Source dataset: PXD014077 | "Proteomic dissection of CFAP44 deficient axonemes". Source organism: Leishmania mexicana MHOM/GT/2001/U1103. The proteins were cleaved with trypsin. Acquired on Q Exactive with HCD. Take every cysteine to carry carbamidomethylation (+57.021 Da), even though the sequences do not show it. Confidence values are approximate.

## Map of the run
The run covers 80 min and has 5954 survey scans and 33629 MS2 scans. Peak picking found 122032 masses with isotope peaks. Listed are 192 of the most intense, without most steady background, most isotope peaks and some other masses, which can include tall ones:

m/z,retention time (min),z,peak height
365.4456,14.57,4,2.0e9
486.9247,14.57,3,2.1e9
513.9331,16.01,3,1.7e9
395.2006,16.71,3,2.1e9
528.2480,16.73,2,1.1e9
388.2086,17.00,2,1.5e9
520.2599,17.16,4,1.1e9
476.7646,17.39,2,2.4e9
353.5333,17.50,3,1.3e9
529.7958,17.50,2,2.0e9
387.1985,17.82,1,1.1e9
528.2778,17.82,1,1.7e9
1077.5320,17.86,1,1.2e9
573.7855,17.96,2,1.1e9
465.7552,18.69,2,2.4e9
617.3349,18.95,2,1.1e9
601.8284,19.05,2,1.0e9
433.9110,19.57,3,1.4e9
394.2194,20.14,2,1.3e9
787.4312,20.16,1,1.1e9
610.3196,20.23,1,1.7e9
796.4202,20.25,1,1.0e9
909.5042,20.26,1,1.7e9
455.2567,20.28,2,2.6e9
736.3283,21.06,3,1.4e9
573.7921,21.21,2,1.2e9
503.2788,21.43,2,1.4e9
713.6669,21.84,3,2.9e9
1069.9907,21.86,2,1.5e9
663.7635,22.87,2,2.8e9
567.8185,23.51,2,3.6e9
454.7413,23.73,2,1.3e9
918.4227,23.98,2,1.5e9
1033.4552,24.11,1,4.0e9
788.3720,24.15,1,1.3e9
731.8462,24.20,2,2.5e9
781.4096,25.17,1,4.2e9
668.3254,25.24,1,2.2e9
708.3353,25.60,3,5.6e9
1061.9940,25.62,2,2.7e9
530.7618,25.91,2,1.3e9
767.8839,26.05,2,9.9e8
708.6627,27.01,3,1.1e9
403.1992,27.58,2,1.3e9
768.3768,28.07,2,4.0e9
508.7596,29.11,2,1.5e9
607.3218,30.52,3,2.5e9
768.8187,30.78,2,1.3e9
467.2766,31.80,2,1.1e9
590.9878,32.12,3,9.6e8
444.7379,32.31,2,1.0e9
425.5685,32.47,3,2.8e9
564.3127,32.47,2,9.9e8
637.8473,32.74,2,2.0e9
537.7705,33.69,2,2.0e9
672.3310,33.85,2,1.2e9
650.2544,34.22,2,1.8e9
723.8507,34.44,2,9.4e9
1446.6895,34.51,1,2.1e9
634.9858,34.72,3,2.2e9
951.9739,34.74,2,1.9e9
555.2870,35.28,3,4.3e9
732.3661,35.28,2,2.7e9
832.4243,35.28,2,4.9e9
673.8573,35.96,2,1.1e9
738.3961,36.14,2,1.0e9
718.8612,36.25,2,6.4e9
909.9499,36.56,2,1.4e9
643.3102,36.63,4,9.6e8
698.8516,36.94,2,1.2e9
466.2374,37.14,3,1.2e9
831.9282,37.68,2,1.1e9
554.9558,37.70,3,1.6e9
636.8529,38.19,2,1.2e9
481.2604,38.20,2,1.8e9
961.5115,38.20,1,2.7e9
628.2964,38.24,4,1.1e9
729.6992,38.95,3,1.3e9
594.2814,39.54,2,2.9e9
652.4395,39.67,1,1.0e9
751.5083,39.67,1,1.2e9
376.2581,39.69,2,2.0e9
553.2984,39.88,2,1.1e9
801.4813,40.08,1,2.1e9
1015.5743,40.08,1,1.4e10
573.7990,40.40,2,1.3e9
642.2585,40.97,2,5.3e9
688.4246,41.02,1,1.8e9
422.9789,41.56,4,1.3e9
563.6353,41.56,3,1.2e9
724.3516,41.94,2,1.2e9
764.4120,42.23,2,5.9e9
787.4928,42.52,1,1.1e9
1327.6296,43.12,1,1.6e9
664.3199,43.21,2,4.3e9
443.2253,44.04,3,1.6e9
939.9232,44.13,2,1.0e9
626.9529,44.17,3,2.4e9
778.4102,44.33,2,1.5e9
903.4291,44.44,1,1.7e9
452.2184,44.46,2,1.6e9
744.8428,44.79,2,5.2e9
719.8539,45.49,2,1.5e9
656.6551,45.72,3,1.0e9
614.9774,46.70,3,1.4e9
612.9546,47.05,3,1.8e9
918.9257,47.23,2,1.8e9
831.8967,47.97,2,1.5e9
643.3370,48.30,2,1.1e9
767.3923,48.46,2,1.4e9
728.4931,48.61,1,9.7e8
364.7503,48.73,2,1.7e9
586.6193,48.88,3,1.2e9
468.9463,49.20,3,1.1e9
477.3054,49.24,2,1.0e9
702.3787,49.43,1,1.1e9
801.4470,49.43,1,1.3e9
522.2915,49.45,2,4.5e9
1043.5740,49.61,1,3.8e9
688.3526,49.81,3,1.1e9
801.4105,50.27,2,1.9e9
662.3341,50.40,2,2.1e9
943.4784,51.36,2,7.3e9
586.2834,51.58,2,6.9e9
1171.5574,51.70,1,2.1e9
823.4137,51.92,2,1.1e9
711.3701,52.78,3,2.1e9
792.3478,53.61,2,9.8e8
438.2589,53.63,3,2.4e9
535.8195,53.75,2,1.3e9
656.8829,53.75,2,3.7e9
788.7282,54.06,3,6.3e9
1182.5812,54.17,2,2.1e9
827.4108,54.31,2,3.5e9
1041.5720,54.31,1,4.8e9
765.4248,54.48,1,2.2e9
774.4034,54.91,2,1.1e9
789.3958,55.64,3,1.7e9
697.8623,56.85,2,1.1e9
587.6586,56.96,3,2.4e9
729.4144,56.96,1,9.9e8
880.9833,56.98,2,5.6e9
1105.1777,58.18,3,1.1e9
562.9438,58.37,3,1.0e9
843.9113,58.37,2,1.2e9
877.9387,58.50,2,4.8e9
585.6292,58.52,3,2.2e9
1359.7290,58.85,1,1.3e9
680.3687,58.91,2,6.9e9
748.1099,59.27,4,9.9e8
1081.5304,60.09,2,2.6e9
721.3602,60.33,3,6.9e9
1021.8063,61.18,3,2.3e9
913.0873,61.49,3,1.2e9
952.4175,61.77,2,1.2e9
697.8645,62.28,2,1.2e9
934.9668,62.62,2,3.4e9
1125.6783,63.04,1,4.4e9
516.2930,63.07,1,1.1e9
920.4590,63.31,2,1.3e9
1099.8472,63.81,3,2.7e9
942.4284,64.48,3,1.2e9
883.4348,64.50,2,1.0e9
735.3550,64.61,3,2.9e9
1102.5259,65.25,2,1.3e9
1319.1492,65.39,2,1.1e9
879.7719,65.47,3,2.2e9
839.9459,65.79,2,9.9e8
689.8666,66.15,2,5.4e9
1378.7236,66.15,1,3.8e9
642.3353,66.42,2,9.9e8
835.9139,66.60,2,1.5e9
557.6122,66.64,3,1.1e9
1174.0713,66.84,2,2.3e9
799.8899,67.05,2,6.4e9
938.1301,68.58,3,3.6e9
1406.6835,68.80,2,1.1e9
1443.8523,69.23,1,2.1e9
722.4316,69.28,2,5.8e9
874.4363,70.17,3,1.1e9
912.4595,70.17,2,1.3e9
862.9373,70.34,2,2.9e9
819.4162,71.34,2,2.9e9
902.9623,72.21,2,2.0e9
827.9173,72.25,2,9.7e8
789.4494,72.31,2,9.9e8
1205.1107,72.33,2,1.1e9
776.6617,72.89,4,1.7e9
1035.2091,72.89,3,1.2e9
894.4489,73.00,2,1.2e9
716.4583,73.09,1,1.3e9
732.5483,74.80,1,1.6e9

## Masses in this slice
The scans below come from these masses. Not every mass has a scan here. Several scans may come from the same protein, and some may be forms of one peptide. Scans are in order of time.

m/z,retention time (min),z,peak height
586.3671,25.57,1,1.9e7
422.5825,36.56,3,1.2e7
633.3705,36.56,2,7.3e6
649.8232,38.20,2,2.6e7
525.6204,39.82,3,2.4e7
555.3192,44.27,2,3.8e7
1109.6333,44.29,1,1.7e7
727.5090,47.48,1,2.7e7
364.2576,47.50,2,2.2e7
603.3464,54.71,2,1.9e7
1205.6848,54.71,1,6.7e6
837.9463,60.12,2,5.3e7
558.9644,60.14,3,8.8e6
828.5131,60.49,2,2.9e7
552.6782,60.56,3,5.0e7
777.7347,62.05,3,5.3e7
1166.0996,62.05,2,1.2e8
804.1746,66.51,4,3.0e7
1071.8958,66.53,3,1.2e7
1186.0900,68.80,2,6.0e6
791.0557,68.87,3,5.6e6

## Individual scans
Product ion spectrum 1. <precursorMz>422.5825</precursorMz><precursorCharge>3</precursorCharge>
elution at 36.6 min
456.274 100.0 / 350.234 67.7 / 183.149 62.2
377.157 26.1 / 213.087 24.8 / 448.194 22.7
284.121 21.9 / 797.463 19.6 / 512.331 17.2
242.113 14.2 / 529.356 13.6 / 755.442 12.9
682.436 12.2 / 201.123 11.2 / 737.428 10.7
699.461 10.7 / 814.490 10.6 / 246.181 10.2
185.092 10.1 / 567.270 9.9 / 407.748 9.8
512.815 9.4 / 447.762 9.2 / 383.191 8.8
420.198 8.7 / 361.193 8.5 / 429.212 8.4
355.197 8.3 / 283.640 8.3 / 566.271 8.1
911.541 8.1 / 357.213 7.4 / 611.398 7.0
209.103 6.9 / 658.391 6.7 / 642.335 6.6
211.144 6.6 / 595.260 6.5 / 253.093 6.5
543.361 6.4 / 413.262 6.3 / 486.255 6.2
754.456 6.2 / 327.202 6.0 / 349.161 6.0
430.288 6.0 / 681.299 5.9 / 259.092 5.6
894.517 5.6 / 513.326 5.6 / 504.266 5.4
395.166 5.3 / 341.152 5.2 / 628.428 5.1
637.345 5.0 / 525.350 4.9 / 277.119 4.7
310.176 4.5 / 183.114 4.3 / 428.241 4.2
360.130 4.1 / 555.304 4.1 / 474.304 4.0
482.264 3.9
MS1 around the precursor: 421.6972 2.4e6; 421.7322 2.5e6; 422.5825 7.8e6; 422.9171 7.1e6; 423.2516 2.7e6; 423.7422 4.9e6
Peak identities:
430.288 y3
529.356 y4
628.428 y5
699.461 y6
350.234 y6++
814.490 y7
407.748 y7++
911.541 y8
456.274 y8++
512.815 y9++
242.113 b3
355.197 b4
413.262 y3-NH3
512.331 y4-NH3
611.398 y5-NH3
682.436 y6-NH3
797.463 y7-NH3
894.517 y8-NH3
447.762 y8-NH3++
327.202 a4
183.149 internal PI-CO
185.092 internal PD-CO
211.144 internal PI
213.087 internal PD
284.121 internal PDA
383.191 internal PDAV
482.264 internal PDAVV
Assignment: SGPIPDAVVVRR - 0.99

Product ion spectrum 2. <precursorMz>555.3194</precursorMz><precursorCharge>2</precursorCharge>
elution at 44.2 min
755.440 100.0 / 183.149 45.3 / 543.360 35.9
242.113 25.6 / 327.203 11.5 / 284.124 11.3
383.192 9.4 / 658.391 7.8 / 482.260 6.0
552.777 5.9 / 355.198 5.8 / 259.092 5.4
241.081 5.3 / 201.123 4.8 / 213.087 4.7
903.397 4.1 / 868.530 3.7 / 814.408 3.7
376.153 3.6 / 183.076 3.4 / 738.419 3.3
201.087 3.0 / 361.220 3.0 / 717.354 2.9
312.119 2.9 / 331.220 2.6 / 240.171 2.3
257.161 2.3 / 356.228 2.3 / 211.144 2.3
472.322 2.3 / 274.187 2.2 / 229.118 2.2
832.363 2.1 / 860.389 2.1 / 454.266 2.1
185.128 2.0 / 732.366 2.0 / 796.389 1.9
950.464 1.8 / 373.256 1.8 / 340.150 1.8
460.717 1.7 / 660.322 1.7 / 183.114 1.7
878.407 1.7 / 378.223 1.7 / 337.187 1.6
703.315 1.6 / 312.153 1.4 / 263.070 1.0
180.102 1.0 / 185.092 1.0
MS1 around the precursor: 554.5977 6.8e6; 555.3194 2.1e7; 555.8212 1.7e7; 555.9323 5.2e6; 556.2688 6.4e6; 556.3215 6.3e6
Compared with scan 1, this peptide measures about 156.10 Da lighter. Recurring here: scan 1's b3 and b4. Moved by the same mass: that scan's y3 to 274.187 (y2 here), y4 to 373.256 (y3 here), y5 to 472.322 (y4 here), y6 to 543.360 (y5 here), y7 to 658.391 (y6 here).
Peak identities:
274.187 y2
373.256 y3
472.322 y4
543.360 y5
658.391 y6
755.440 y7
378.223 y7++
868.530 y8
242.113 b3
355.198 b4
257.161 y2-NH3
356.228 y3-NH3
738.419 y7-NH3
337.187 b4-H2O
327.203 a4
183.149 internal PI-CO
185.092 internal PD-CO
211.144 internal PI
213.087 internal PD
284.124 internal PDA
383.192 internal PDAV
482.260 internal PDAVV
Assignment: SGPIPDAVVVR - 0.99

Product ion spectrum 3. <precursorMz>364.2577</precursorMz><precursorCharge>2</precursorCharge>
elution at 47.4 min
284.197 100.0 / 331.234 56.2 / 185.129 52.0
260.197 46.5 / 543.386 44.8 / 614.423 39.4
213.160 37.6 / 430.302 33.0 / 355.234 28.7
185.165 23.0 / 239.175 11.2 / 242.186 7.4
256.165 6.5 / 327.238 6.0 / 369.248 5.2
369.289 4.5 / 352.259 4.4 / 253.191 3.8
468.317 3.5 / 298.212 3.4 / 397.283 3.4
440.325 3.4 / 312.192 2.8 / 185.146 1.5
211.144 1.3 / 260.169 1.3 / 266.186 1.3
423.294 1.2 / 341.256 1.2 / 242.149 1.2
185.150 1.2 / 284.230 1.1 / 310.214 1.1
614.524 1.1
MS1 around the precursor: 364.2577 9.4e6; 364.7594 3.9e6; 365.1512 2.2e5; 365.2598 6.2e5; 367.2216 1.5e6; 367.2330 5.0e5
Peak identities:
260.197 y2
331.234 y3
430.302 y4
543.386 y5
614.423 y6
185.129 b2
298.212 b3
397.283 b4
468.317 b5
242.186 y2-H2O
369.289 a4
440.325 a5
185.165 internal LV-CO
213.160 internal LV
284.197 internal ALV
355.234 internal ALVA
Assignment: LALVALK - 0.85

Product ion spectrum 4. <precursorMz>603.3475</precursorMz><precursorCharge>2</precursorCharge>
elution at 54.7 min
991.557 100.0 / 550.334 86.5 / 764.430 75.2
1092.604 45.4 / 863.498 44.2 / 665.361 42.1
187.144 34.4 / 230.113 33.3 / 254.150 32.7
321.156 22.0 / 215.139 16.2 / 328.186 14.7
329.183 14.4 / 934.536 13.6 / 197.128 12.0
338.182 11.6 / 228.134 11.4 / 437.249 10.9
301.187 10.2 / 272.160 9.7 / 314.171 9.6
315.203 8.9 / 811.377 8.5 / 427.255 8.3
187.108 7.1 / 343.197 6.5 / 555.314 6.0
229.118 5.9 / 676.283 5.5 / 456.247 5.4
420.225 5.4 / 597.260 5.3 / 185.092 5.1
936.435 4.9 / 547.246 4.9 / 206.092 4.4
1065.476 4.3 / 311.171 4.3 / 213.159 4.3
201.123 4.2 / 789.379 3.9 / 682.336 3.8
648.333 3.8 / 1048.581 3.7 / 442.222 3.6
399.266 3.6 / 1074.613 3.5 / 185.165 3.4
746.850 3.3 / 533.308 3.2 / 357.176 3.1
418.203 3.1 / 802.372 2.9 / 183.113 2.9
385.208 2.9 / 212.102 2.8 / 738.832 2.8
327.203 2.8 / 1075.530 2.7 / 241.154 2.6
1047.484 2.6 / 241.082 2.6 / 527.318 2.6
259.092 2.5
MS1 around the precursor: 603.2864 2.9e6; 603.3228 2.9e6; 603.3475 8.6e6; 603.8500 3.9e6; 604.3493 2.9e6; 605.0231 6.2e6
Peak identities:
338.182 y2
437.249 y3
550.334 y4
665.361 y5
764.430 y6
863.498 y7
934.536 y8
991.557 y9
1092.604 y10
215.139 b2
272.160 b3
343.197 b4
321.156 y2-NH3
420.225 y3-NH3
533.308 y4-NH3
648.333 y5-NH3
197.128 b2-H2O
254.150 b3-H2O
187.144 a2
315.203 a4
185.165 internal LV-CO
201.123 internal DL-CO
212.102 internal TGA-H2O
213.159 internal LV
228.134 internal GAV
229.118 internal DL
230.113 internal TGA
314.171 internal VVD
327.203 internal GAVV
328.186 internal VDL
329.183 internal TGAV
385.208 internal AVVD
427.255 internal VVDL
Assignment: ITGAVVDLVYR - 0.99

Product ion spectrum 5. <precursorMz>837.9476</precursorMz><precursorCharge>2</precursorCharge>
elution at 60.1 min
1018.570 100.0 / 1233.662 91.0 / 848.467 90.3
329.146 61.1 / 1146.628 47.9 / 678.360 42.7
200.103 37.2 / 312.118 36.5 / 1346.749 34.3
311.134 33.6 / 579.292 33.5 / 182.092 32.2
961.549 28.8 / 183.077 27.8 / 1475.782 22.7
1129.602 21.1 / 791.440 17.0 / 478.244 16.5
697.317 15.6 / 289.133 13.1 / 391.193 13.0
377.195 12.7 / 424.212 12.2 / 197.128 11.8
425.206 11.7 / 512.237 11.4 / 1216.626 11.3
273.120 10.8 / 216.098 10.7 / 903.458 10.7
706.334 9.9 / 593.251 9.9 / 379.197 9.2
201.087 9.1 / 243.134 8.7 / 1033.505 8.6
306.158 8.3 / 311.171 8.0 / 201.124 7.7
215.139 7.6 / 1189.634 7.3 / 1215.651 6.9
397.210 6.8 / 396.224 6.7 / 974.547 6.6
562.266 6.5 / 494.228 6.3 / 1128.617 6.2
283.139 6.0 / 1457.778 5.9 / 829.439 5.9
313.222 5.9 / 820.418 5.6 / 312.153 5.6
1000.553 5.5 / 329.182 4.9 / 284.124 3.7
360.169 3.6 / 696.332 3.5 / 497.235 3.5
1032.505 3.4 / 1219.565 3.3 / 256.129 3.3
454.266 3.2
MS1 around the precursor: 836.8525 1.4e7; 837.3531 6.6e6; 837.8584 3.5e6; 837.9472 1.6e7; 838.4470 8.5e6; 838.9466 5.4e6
Peak identities:
306.158 y2
377.195 y3
478.244 y4
579.292 y5
678.360 y6
791.440 y7
848.467 y8
961.549 y9
1018.570 y10
1146.628 y11
1233.662 y12
1346.749 y13
1475.782 y14
200.103 b2
329.146 b3
289.133 y2-NH3
360.169 y3-NH3
562.266 y5-NH3
1000.553 y10-H2O
1128.617 y11-H2O
1129.602 y11-NH3
1215.651 y12-H2O
1216.626 y12-NH3
1457.778 y14-H2O
182.092 b2-H2O
183.077 b2-NH3
311.134 b3-H2O
312.118 b3-NH3
425.206 b4-NH3
512.237 b5-NH3
696.332 b7-H2O
697.317 b7-NH3
829.439 parent-NH3++
201.087 internal AE
201.124 internal LS
215.139 internal EL-CO
216.098 internal SQ
243.134 internal EL
273.120 internal SQG
311.171 internal LSQ-H2O
329.182 internal LSQ
Assignment: QAELSQGLGIVTTAMR - 0.99

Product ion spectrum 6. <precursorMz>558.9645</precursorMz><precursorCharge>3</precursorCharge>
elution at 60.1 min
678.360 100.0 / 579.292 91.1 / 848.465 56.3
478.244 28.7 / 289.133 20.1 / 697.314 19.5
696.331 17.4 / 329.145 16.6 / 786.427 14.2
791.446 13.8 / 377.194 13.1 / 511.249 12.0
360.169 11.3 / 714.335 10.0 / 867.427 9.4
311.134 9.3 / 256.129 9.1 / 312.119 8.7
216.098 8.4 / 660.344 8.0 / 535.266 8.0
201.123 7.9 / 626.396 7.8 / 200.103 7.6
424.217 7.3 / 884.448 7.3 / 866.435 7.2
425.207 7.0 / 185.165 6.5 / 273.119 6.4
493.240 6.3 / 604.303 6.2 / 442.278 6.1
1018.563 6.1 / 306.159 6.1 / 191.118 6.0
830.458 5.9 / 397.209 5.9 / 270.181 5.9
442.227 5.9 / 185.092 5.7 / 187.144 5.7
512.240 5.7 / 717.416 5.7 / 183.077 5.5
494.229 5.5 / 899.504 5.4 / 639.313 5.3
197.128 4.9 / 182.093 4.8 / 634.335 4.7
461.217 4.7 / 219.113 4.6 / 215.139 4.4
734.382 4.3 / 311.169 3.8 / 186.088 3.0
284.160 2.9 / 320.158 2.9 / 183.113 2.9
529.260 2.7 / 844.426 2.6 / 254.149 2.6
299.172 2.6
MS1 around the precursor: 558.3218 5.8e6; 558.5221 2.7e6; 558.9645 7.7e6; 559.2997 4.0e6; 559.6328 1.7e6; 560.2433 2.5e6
Same neutral mass as scan 5, at another charge and at about the same time. Shared peaks include scan 5's y2, y3, y4, y5, y6, y7, y8 and y10.
Peak identities:
306.159 y2
377.194 y3
478.244 y4
579.292 y5
678.360 y6
791.446 y7
848.465 y8
1018.563 y10
200.103 b2
329.145 b3
442.227 b4
529.260 b5
714.335 b7
884.448 b9
289.133 y2-NH3
360.169 y3-NH3
461.217 y4-NH3
660.344 y6-H2O
830.458 y8-H2O
182.093 b2-H2O
183.077 b2-NH3
311.134 b3-H2O
312.119 b3-NH3
424.217 b4-H2O
425.207 b4-NH3
511.249 b5-H2O
512.240 b5-NH3
639.313 b6-H2O
696.331 b7-H2O
697.314 b7-NH3
866.435 b9-H2O
867.427 b9-NH3
183.113 internal LS-H2O
186.088 internal QG
201.123 internal LS
216.098 internal SQ
270.181 internal GIV
273.119 internal SQG
299.172 internal QGL
Assignment: QAELSQGLGIVTTAMR - 0.99

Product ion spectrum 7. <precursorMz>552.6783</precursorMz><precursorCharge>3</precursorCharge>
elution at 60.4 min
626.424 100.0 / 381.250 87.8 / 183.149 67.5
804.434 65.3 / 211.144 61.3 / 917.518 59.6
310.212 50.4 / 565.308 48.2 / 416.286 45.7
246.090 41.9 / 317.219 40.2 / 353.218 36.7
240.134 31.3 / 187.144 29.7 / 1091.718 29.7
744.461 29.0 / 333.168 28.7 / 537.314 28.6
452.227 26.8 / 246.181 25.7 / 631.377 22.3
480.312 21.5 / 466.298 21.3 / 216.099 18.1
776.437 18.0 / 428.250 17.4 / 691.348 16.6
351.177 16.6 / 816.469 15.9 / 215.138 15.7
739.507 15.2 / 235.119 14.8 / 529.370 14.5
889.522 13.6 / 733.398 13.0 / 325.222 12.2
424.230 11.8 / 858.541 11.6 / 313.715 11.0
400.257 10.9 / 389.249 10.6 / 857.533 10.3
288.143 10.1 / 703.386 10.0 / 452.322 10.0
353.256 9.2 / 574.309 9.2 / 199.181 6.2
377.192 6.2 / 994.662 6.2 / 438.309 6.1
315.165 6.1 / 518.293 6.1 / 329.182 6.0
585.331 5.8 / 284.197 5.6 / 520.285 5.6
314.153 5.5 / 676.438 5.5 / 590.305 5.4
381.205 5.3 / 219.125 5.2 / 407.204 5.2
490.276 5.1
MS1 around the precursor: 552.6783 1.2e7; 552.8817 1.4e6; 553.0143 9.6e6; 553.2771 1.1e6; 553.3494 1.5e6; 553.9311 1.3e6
Peak identities:
246.181 y2
317.219 y3
416.286 y4
529.370 y5
626.424 y6
313.715 y6++
739.507 y7
994.662 y10
1091.718 y11
215.138 b2
329.182 b3
428.250 b4
565.308 b5
733.398 b7
804.434 b8
917.518 b9
187.144 a2
400.257 a4
537.314 a5
776.437 a8
889.522 a9
240.134 internal PAA
284.197 internal IVA
310.212 internal PIV
315.165 internal TNV
351.177 internal NVH
353.218 internal PAAL
377.192 internal HPAA
381.250 internal PIVA
452.227 internal TNVH
466.298 internal PAALL
Assignment: LTNVHPAALLPIVAVK - 0.99

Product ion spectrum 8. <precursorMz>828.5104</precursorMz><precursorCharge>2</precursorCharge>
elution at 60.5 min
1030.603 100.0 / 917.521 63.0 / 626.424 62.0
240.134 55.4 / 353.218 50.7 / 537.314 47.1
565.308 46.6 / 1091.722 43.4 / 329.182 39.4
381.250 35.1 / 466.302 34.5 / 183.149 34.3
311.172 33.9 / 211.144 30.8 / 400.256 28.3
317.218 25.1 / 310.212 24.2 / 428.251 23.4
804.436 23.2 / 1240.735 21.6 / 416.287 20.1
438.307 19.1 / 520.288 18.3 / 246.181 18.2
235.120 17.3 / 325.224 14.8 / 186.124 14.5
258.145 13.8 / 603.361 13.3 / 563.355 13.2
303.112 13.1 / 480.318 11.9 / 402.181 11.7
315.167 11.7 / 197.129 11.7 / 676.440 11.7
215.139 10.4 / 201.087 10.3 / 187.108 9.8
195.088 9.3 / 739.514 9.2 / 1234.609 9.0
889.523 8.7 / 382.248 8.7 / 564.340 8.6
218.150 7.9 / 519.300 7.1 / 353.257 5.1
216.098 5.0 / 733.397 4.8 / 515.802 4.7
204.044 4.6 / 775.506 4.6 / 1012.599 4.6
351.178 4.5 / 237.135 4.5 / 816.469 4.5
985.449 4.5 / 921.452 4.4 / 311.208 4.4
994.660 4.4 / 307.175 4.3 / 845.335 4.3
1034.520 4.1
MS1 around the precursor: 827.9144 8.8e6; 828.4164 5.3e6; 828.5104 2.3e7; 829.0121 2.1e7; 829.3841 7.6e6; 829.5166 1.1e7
The same neutral mass as scan 7, at another charge and at about the same time. Shared peaks include scan 7's b9, y2, y3, y4, y6, y7, y10 and y11.
Peak identities:
246.181 y2
317.218 y3
416.287 y4
626.424 y6
739.514 y7
994.660 y10
1091.722 y11
215.139 b2
329.182 b3
428.251 b4
565.308 b5
733.397 b7
804.436 b8
917.521 b9
1030.603 b10
515.802 b10++
1240.735 b12
197.129 b2-H2O
311.172 b3-H2O
1012.599 b10-H2O
400.256 a4
537.314 a5
889.523 a9
183.149 internal LP-CO
211.144 internal LP
216.098 internal TN
235.120 internal HP
237.135 internal VH
240.134 internal PAA
310.212 internal PIV
315.167 internal TNV
351.178 internal NVH
353.218 internal PAAL
381.250 internal PIVA
466.302 internal PAALL
480.318 internal PIVAV
563.355 internal PAALLP
Assignment: LTNVHPAALLPIVAVK - 0.90

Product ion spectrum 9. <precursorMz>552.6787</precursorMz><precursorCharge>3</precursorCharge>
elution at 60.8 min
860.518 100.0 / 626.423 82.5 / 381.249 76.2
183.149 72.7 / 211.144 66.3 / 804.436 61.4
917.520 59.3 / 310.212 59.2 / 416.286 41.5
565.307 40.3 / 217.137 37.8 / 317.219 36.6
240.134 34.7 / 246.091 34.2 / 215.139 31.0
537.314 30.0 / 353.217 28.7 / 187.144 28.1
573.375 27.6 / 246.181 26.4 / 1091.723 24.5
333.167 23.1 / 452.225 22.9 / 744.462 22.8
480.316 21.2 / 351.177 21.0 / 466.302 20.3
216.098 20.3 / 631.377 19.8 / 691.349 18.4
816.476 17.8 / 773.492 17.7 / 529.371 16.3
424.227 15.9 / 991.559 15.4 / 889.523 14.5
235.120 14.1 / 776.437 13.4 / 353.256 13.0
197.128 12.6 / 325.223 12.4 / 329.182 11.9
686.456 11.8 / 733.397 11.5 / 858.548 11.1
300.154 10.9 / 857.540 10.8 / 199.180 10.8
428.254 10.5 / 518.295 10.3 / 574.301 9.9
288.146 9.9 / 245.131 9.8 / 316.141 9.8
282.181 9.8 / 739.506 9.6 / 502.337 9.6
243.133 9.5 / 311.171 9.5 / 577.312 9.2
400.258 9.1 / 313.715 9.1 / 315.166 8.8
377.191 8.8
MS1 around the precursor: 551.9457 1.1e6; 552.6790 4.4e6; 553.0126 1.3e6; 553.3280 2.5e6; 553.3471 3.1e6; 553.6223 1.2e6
Same precursor as scan 7 and at about the same time. The peaks in common include scan 7's y2, y3, y4, y5, y6, y6++, y7 and y11.
Peak identities:
246.181 y2
317.219 y3
416.286 y4
529.371 y5
626.423 y6
313.715 y6++
739.506 y7
1091.723 y11
215.139 b2
329.182 b3
428.254 b4
565.307 b5
733.397 b7
804.436 b8
917.520 b9
197.128 b2-H2O
311.171 b3-H2O
187.144 a2
400.258 a4
537.314 a5
776.437 a8
889.523 a9
240.134 internal PAA
310.212 internal PIV
315.166 internal TNV
351.177 internal NVH
353.217 internal PAAL
377.191 internal HPAA
381.249 internal PIVA
452.225 internal TNVH
466.302 internal PAALL
480.316 internal PIVAV
Assignment: LTNVHPAALLPIVAVK - 0.99

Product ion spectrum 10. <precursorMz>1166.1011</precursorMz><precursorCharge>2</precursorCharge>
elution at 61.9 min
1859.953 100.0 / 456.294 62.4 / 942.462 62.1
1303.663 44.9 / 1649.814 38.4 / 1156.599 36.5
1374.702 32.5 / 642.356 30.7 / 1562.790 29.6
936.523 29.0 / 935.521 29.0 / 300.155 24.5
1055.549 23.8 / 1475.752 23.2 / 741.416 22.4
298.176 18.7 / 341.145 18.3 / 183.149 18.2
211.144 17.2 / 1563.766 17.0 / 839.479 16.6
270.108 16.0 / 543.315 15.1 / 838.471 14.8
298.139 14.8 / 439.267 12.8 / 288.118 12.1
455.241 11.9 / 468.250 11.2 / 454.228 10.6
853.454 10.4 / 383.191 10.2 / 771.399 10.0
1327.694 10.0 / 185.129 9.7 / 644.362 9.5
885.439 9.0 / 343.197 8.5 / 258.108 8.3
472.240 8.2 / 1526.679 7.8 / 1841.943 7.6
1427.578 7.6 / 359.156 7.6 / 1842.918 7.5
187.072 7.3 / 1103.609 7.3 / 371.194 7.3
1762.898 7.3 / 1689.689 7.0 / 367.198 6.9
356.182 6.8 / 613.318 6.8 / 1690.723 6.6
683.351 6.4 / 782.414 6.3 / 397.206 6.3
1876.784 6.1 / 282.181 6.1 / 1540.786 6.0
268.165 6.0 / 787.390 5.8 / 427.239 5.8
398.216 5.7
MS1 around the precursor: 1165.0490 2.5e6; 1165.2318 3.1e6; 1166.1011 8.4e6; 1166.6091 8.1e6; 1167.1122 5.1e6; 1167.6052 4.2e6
Peak identities:
456.294 y4
642.356 y6
771.399 y7
885.439 y8
942.462 y9
1055.549 y10
1156.599 y11
1303.663 y12
1374.702 y13
1475.752 y14
1562.790 y15
1649.814 y16
1762.898 y17
1859.953 y18
185.129 b2
300.155 b3
371.194 b4
472.240 b5
439.267 y4-NH3
1841.943 y18-H2O
1842.918 y18-NH3
454.228 b5-H2O
343.197 a4
183.149 internal PL-CO
187.072 internal AD
211.144 internal PL
258.108 internal ADA
270.108 internal DAT-H2O
282.181 internal PAI
288.118 internal DAT
298.139 internal EPA
298.176 internal PLS
359.156 internal ADAT
Assignment: LADATPLSSTAFTIGNEGEPAIR - 0.99

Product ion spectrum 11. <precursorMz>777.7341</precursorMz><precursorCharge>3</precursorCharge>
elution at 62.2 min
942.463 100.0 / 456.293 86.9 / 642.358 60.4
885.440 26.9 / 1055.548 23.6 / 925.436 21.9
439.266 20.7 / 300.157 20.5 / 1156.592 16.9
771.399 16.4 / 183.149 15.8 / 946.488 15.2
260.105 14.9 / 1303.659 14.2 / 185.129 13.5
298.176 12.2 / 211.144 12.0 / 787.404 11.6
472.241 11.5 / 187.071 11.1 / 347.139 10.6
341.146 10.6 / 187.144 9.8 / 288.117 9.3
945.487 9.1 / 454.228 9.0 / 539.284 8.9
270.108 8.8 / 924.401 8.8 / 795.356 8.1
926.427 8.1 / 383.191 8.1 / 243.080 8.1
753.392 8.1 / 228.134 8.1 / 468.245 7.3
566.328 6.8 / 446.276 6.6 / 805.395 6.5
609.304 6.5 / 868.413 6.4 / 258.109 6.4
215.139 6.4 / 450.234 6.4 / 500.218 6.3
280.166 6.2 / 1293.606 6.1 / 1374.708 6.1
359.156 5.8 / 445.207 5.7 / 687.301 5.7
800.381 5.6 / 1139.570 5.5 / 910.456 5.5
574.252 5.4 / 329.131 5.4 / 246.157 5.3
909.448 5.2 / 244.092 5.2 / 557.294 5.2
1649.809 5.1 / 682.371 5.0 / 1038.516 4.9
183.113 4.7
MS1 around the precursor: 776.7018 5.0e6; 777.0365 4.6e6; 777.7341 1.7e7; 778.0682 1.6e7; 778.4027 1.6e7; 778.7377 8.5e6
The same neutral mass as scan 10, in a different charge state and at about the same time. Recurring here: that scan's y7, y8, y9, y10, y11, y12, y13 and y16.
Peak identities:
456.293 y4
642.358 y6
771.399 y7
885.440 y8
942.463 y9
1055.548 y10
1156.592 y11
1303.659 y12
1374.708 y13
1649.809 y16
185.129 b2
300.157 b3
472.241 b5
682.371 b7
439.266 y4-NH3
753.392 y7-H2O
868.413 y8-NH3
925.436 y9-NH3
1038.516 y10-NH3
1139.570 y11-NH3
454.228 b5-H2O
183.149 internal PL-CO
187.071 internal AD
187.144 internal TI-CO
211.144 internal PL
215.139 internal TI
244.092 internal NE
258.109 internal ADA
270.108 internal DAT-H2O
280.166 internal PLS-H2O
288.117 internal DAT
298.176 internal PLS
359.156 internal ADAT
557.294 internal PLSSTA
Assignment: LADATPLSSTAFTIGNEGEPAIR - 0.99

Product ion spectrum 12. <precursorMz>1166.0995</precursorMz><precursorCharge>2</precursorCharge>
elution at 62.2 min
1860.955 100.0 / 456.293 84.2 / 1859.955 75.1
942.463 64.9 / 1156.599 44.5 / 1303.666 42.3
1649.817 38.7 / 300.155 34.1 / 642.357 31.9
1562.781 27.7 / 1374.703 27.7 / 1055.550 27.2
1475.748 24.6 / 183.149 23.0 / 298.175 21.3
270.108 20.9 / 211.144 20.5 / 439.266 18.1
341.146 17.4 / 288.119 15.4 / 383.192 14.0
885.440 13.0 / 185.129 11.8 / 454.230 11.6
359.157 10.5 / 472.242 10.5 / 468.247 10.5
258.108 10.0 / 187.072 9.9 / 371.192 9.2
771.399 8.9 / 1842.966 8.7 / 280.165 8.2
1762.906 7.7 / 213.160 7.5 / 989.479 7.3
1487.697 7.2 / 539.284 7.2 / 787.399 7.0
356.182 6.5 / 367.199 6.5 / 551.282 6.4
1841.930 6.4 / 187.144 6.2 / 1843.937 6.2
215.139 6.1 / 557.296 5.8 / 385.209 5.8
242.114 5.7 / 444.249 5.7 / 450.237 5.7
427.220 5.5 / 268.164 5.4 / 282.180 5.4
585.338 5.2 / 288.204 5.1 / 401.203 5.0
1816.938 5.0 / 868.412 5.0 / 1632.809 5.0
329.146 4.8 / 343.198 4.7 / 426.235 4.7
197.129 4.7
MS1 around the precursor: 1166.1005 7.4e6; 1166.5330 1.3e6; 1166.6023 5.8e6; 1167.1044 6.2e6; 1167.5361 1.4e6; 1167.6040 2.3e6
Same precursor as scan 10 and at about the same time. Recurring here: that scan's y11, y12, y13, y14, y15, y16, y17 and y18.
Peak identities:
288.204 y2
456.293 y4
585.338 y5
642.357 y6
771.399 y7
885.440 y8
942.463 y9
1055.550 y10
1156.599 y11
1303.666 y12
1374.703 y13
1475.748 y14
1562.781 y15
1649.817 y16
1762.906 y17
1859.955 y18
185.129 b2
300.155 b3
371.192 b4
472.242 b5
439.266 y4-NH3
868.412 y8-NH3
1841.930 y18-H2O
454.230 b5-H2O
551.282 b6-H2O
343.198 a4
444.249 a5
183.149 internal PL-CO
187.072 internal AD
187.144 internal TI-CO
197.129 internal TI-H2O
211.144 internal PL
215.139 internal TI
258.108 internal ADA
270.108 internal DAT-H2O
280.165 internal PLS-H2O
282.180 internal PAI
288.119 internal DAT
298.175 internal PLS
359.157 internal ADAT
385.209 internal PLSS
557.296 internal PLSSTA
1860.955 y18 isotope
Assignment: LADATPLSSTAFTIGNEGEPAIR - 0.99

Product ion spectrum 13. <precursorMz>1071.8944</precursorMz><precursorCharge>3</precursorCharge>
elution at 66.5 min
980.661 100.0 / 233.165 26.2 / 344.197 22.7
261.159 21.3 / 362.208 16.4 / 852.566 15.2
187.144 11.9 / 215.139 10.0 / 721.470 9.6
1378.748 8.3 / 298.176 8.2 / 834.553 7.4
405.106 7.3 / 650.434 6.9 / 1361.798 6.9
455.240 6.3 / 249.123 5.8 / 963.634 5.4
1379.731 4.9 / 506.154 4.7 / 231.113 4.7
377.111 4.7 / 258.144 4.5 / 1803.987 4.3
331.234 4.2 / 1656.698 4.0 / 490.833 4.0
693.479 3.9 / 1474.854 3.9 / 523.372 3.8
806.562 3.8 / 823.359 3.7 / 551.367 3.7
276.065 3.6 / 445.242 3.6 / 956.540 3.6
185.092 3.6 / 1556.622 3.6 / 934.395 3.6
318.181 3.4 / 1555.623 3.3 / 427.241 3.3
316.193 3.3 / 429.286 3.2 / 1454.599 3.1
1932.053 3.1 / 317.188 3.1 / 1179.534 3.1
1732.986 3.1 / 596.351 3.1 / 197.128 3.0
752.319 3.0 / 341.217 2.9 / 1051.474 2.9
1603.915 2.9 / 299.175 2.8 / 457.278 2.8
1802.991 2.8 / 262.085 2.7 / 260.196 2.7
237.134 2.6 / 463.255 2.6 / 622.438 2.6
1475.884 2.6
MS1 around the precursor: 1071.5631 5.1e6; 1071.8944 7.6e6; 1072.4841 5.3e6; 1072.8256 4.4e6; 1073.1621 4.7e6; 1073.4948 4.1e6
Peak identities:
260.196 y2
331.234 y3
980.661 y9
490.833 y9++
1361.798 y12
1603.915 y14
1803.987 y16
1932.053 y17
261.159 b2
362.208 b3
963.634 y9-NH3
344.197 b3-H2O
457.278 b4-H2O
233.165 a2
187.144 internal TL-CO
197.128 internal TL-H2O
215.139 internal TL
231.113 internal FT-H2O
249.123 internal FT
262.085 internal TC
276.065 internal CD
377.111 internal TCD
405.106 internal CDE
463.255 internal FTLT
506.154 internal TCDE
551.367 internal PRLAL
650.434 internal PRLALV
Assignment: LFTLTTTCDEVQAEQ(deam)LHEDPRLALVALK selected as M+1 - 0.80; LFTLTTTCDEVQAEQLHEDPRLALVALK selected as M+2 - 0.05
The 1 Da shift has two readings: isotope or deamidation.

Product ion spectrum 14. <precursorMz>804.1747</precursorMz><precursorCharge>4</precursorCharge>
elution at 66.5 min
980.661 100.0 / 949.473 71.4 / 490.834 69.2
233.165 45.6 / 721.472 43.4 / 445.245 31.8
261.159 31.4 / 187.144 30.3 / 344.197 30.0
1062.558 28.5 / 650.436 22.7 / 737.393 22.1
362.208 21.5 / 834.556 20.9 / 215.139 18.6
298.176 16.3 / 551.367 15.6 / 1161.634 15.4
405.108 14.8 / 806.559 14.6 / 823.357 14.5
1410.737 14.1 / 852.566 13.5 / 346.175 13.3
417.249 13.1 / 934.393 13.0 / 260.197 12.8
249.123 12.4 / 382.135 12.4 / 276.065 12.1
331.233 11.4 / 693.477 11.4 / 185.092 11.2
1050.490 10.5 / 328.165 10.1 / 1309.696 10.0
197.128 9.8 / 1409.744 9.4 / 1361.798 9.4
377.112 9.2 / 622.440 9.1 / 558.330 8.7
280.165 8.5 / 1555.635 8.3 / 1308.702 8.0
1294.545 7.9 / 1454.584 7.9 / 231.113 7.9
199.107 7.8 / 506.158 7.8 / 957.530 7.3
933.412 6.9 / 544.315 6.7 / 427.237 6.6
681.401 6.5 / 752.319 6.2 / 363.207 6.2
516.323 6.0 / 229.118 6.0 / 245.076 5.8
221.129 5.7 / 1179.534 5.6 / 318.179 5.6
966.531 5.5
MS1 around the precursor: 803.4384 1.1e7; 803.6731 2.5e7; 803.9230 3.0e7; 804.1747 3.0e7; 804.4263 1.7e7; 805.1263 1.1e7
Peak identities:
260.197 y2
331.233 y3
980.661 y9
490.834 y9++
1361.798 y12
681.401 y12++
261.159 b2
362.208 b3
957.530 y17-NH3++
344.197 b3-H2O
558.330 b5-H2O
1050.490 b18-NH3++
233.165 a2
377.112 internal TCD
382.135 internal HED
405.108 internal CDE
506.158 internal TCDE
551.367 internal PRLAL
650.436 internal PRLALV
Assignment: LFTLTTTCDEVQAEQLHEDPRLALVALK selected as M+2 - 0.45; LFTLTTTCDEVQ(deam)AEQLHEDPRLALVALK selected as M+1 - 0.05; LFTLTTTCDEVQAEQ(deam)LHEDPRLALVALK selected as M+1 - 0.05
The 1 Da shift has two readings: isotope or deamidation.

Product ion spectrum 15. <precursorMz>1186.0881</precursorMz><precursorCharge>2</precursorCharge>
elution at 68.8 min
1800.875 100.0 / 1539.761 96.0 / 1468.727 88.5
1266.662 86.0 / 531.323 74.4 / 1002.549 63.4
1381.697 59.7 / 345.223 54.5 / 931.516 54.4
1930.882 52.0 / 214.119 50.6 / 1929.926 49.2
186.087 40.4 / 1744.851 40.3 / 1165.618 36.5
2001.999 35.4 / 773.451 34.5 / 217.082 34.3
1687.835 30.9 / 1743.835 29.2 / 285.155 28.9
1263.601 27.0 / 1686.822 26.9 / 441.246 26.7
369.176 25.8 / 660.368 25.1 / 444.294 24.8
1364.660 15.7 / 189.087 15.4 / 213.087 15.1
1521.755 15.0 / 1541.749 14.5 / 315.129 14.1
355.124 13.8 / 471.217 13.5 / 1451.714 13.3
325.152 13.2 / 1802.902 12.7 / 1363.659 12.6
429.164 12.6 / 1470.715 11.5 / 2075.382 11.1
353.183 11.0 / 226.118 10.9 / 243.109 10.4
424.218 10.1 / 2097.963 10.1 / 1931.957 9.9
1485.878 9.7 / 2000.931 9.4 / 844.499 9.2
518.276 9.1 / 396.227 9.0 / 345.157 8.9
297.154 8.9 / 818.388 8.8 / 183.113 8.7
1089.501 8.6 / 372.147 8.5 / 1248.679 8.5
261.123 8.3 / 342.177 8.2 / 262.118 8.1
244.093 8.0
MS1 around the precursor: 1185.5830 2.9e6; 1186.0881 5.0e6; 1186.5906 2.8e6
Peak identities:
345.223 y3
444.294 y4
531.323 y5
660.368 y6
773.451 y7
844.499 y8
931.516 y9
1002.549 y10
1165.618 y11
1266.662 y12
1381.697 y13
1468.727 y14
1539.761 y15
1686.822 y16
1743.835 y17
1800.875 y18
1929.926 y19
2000.931 y20
441.246 b5
1248.679 y12-H2O
1363.659 y13-H2O
1364.660 y13-NH3
1451.714 y14-NH3
1521.755 y15-H2O
2097.963 y21-NH3
353.183 b4-NH3
424.218 b5-NH3
186.087 internal NA
189.087 internal DT-CO
214.119 internal VN
217.082 internal DT
244.093 internal EGG
262.118 internal GGF
285.155 internal VNA
315.129 internal NAE
1687.835 y16 isotope
1744.851 y17 isotope
Assignment: GVVNAEGGFASDTYASALESVGIR selected as M+1 - 0.99

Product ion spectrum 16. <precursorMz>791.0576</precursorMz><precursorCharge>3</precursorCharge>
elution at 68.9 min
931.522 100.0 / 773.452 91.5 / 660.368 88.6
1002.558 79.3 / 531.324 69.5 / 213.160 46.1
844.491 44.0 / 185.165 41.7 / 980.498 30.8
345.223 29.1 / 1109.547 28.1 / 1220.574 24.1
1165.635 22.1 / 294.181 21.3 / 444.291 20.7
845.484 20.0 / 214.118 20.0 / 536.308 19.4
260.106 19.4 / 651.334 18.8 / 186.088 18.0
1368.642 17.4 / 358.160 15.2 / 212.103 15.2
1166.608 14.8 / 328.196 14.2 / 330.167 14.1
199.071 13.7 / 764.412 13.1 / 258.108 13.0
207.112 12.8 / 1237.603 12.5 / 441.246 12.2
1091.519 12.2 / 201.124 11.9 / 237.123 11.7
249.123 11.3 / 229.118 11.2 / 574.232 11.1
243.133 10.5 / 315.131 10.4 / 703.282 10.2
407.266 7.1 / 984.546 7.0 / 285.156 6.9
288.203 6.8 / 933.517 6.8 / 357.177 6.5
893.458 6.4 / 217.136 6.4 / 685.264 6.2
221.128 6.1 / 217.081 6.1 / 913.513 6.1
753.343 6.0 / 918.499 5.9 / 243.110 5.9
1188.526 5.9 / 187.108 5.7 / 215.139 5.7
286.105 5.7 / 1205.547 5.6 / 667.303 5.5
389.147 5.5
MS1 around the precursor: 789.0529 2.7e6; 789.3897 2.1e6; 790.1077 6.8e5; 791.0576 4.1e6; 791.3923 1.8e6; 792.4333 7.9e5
Peak identities:
288.203 y2
345.223 y3
444.291 y4
531.324 y5
660.368 y6
773.452 y7
844.491 y8
931.522 y9
1002.558 y10
441.246 b5
1205.547 b13
328.196 y3-NH3
913.513 y9-H2O
984.546 y10-H2O
667.303 b8-NH3
1188.526 b13-NH3
186.088 internal NA
187.108 internal SV
199.071 internal DT-H2O
214.118 internal VN
215.139 internal LE-CO
217.081 internal DT
243.133 internal LE
258.108 internal AEG
285.156 internal VNA
315.131 internal NAE
330.167 internal LES
Assignment: GVVNAEGGFASDTYASALESVGIR selected as M+1 - 0.90

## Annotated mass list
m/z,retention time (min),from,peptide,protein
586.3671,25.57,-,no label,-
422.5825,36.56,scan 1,SGPIPDAVVVRR,Uncharacterized protein (E9ARU7)
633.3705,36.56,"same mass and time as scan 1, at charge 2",SGPIPDAVVVRR,Uncharacterized protein (E9ARU7)
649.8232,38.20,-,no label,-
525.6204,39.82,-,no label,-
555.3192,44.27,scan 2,SGPIPDAVVVR,Uncharacterized protein (E9ARU7)
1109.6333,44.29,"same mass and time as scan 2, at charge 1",SGPIPDAVVVR,Uncharacterized protein (E9ARU7)
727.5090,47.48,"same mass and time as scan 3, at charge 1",LALVALK,Uncharacterized protein (E9ARU7)
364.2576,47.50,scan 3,LALVALK,Uncharacterized protein (E9ARU7)
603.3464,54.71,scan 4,ITGAVVDLVYR,Uncharacterized protein (E9ARU7)
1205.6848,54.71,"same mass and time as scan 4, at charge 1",ITGAVVDLVYR,Uncharacterized protein (E9ARU7)
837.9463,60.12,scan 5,QAELSQGLGIVTTAMR,Uncharacterized protein (E9ARU7)
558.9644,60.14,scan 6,QAELSQGLGIVTTAMR,Uncharacterized protein (E9ARU7)
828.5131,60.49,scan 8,LTNVHPAALLPIVAVK,Uncharacterized protein (E9ARU7)
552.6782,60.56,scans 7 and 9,LTNVHPAALLPIVAVK,Uncharacterized protein (E9ARU7)
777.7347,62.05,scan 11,LADATPLSSTAFTIGNEGEPAIR,Uncharacterized protein (E9ARU7)
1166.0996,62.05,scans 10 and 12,LADATPLSSTAFTIGNEGEPAIR,Uncharacterized protein (E9ARU7)
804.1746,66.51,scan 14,LFTLTTTCDEVQAEQLHEDPRLALVALK selected as M+2 (only a guess),"Uncharacterized protein (E9ARU7), if the peptide is right"
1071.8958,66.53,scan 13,LFTLTTTCDEVQAEQ(deam)LHEDPRLALVALK selected as M+1 (uncertain),Uncharacterized protein (E9ARU7)
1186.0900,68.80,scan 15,GVVNAEGGFASDTYASALESVGIR selected as M+1,Uncharacterized protein (E9ARU7)
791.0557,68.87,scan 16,GVVNAEGGFASDTYASALESVGIR selected as M+1,Uncharacterized protein (E9ARU7)

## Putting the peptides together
- Scans 1, 2, 3, 4, 5, 6, 7, 8, 9, 10, 11, 12, 13, 15 and 16: 9 peptides of Uncharacterized protein (LMXM_18_1625, E9ARU7). These scans cover residues 46-57, 65-75, 89-104 and 114-204 of its 225 residues. Scan 14 may belong here too.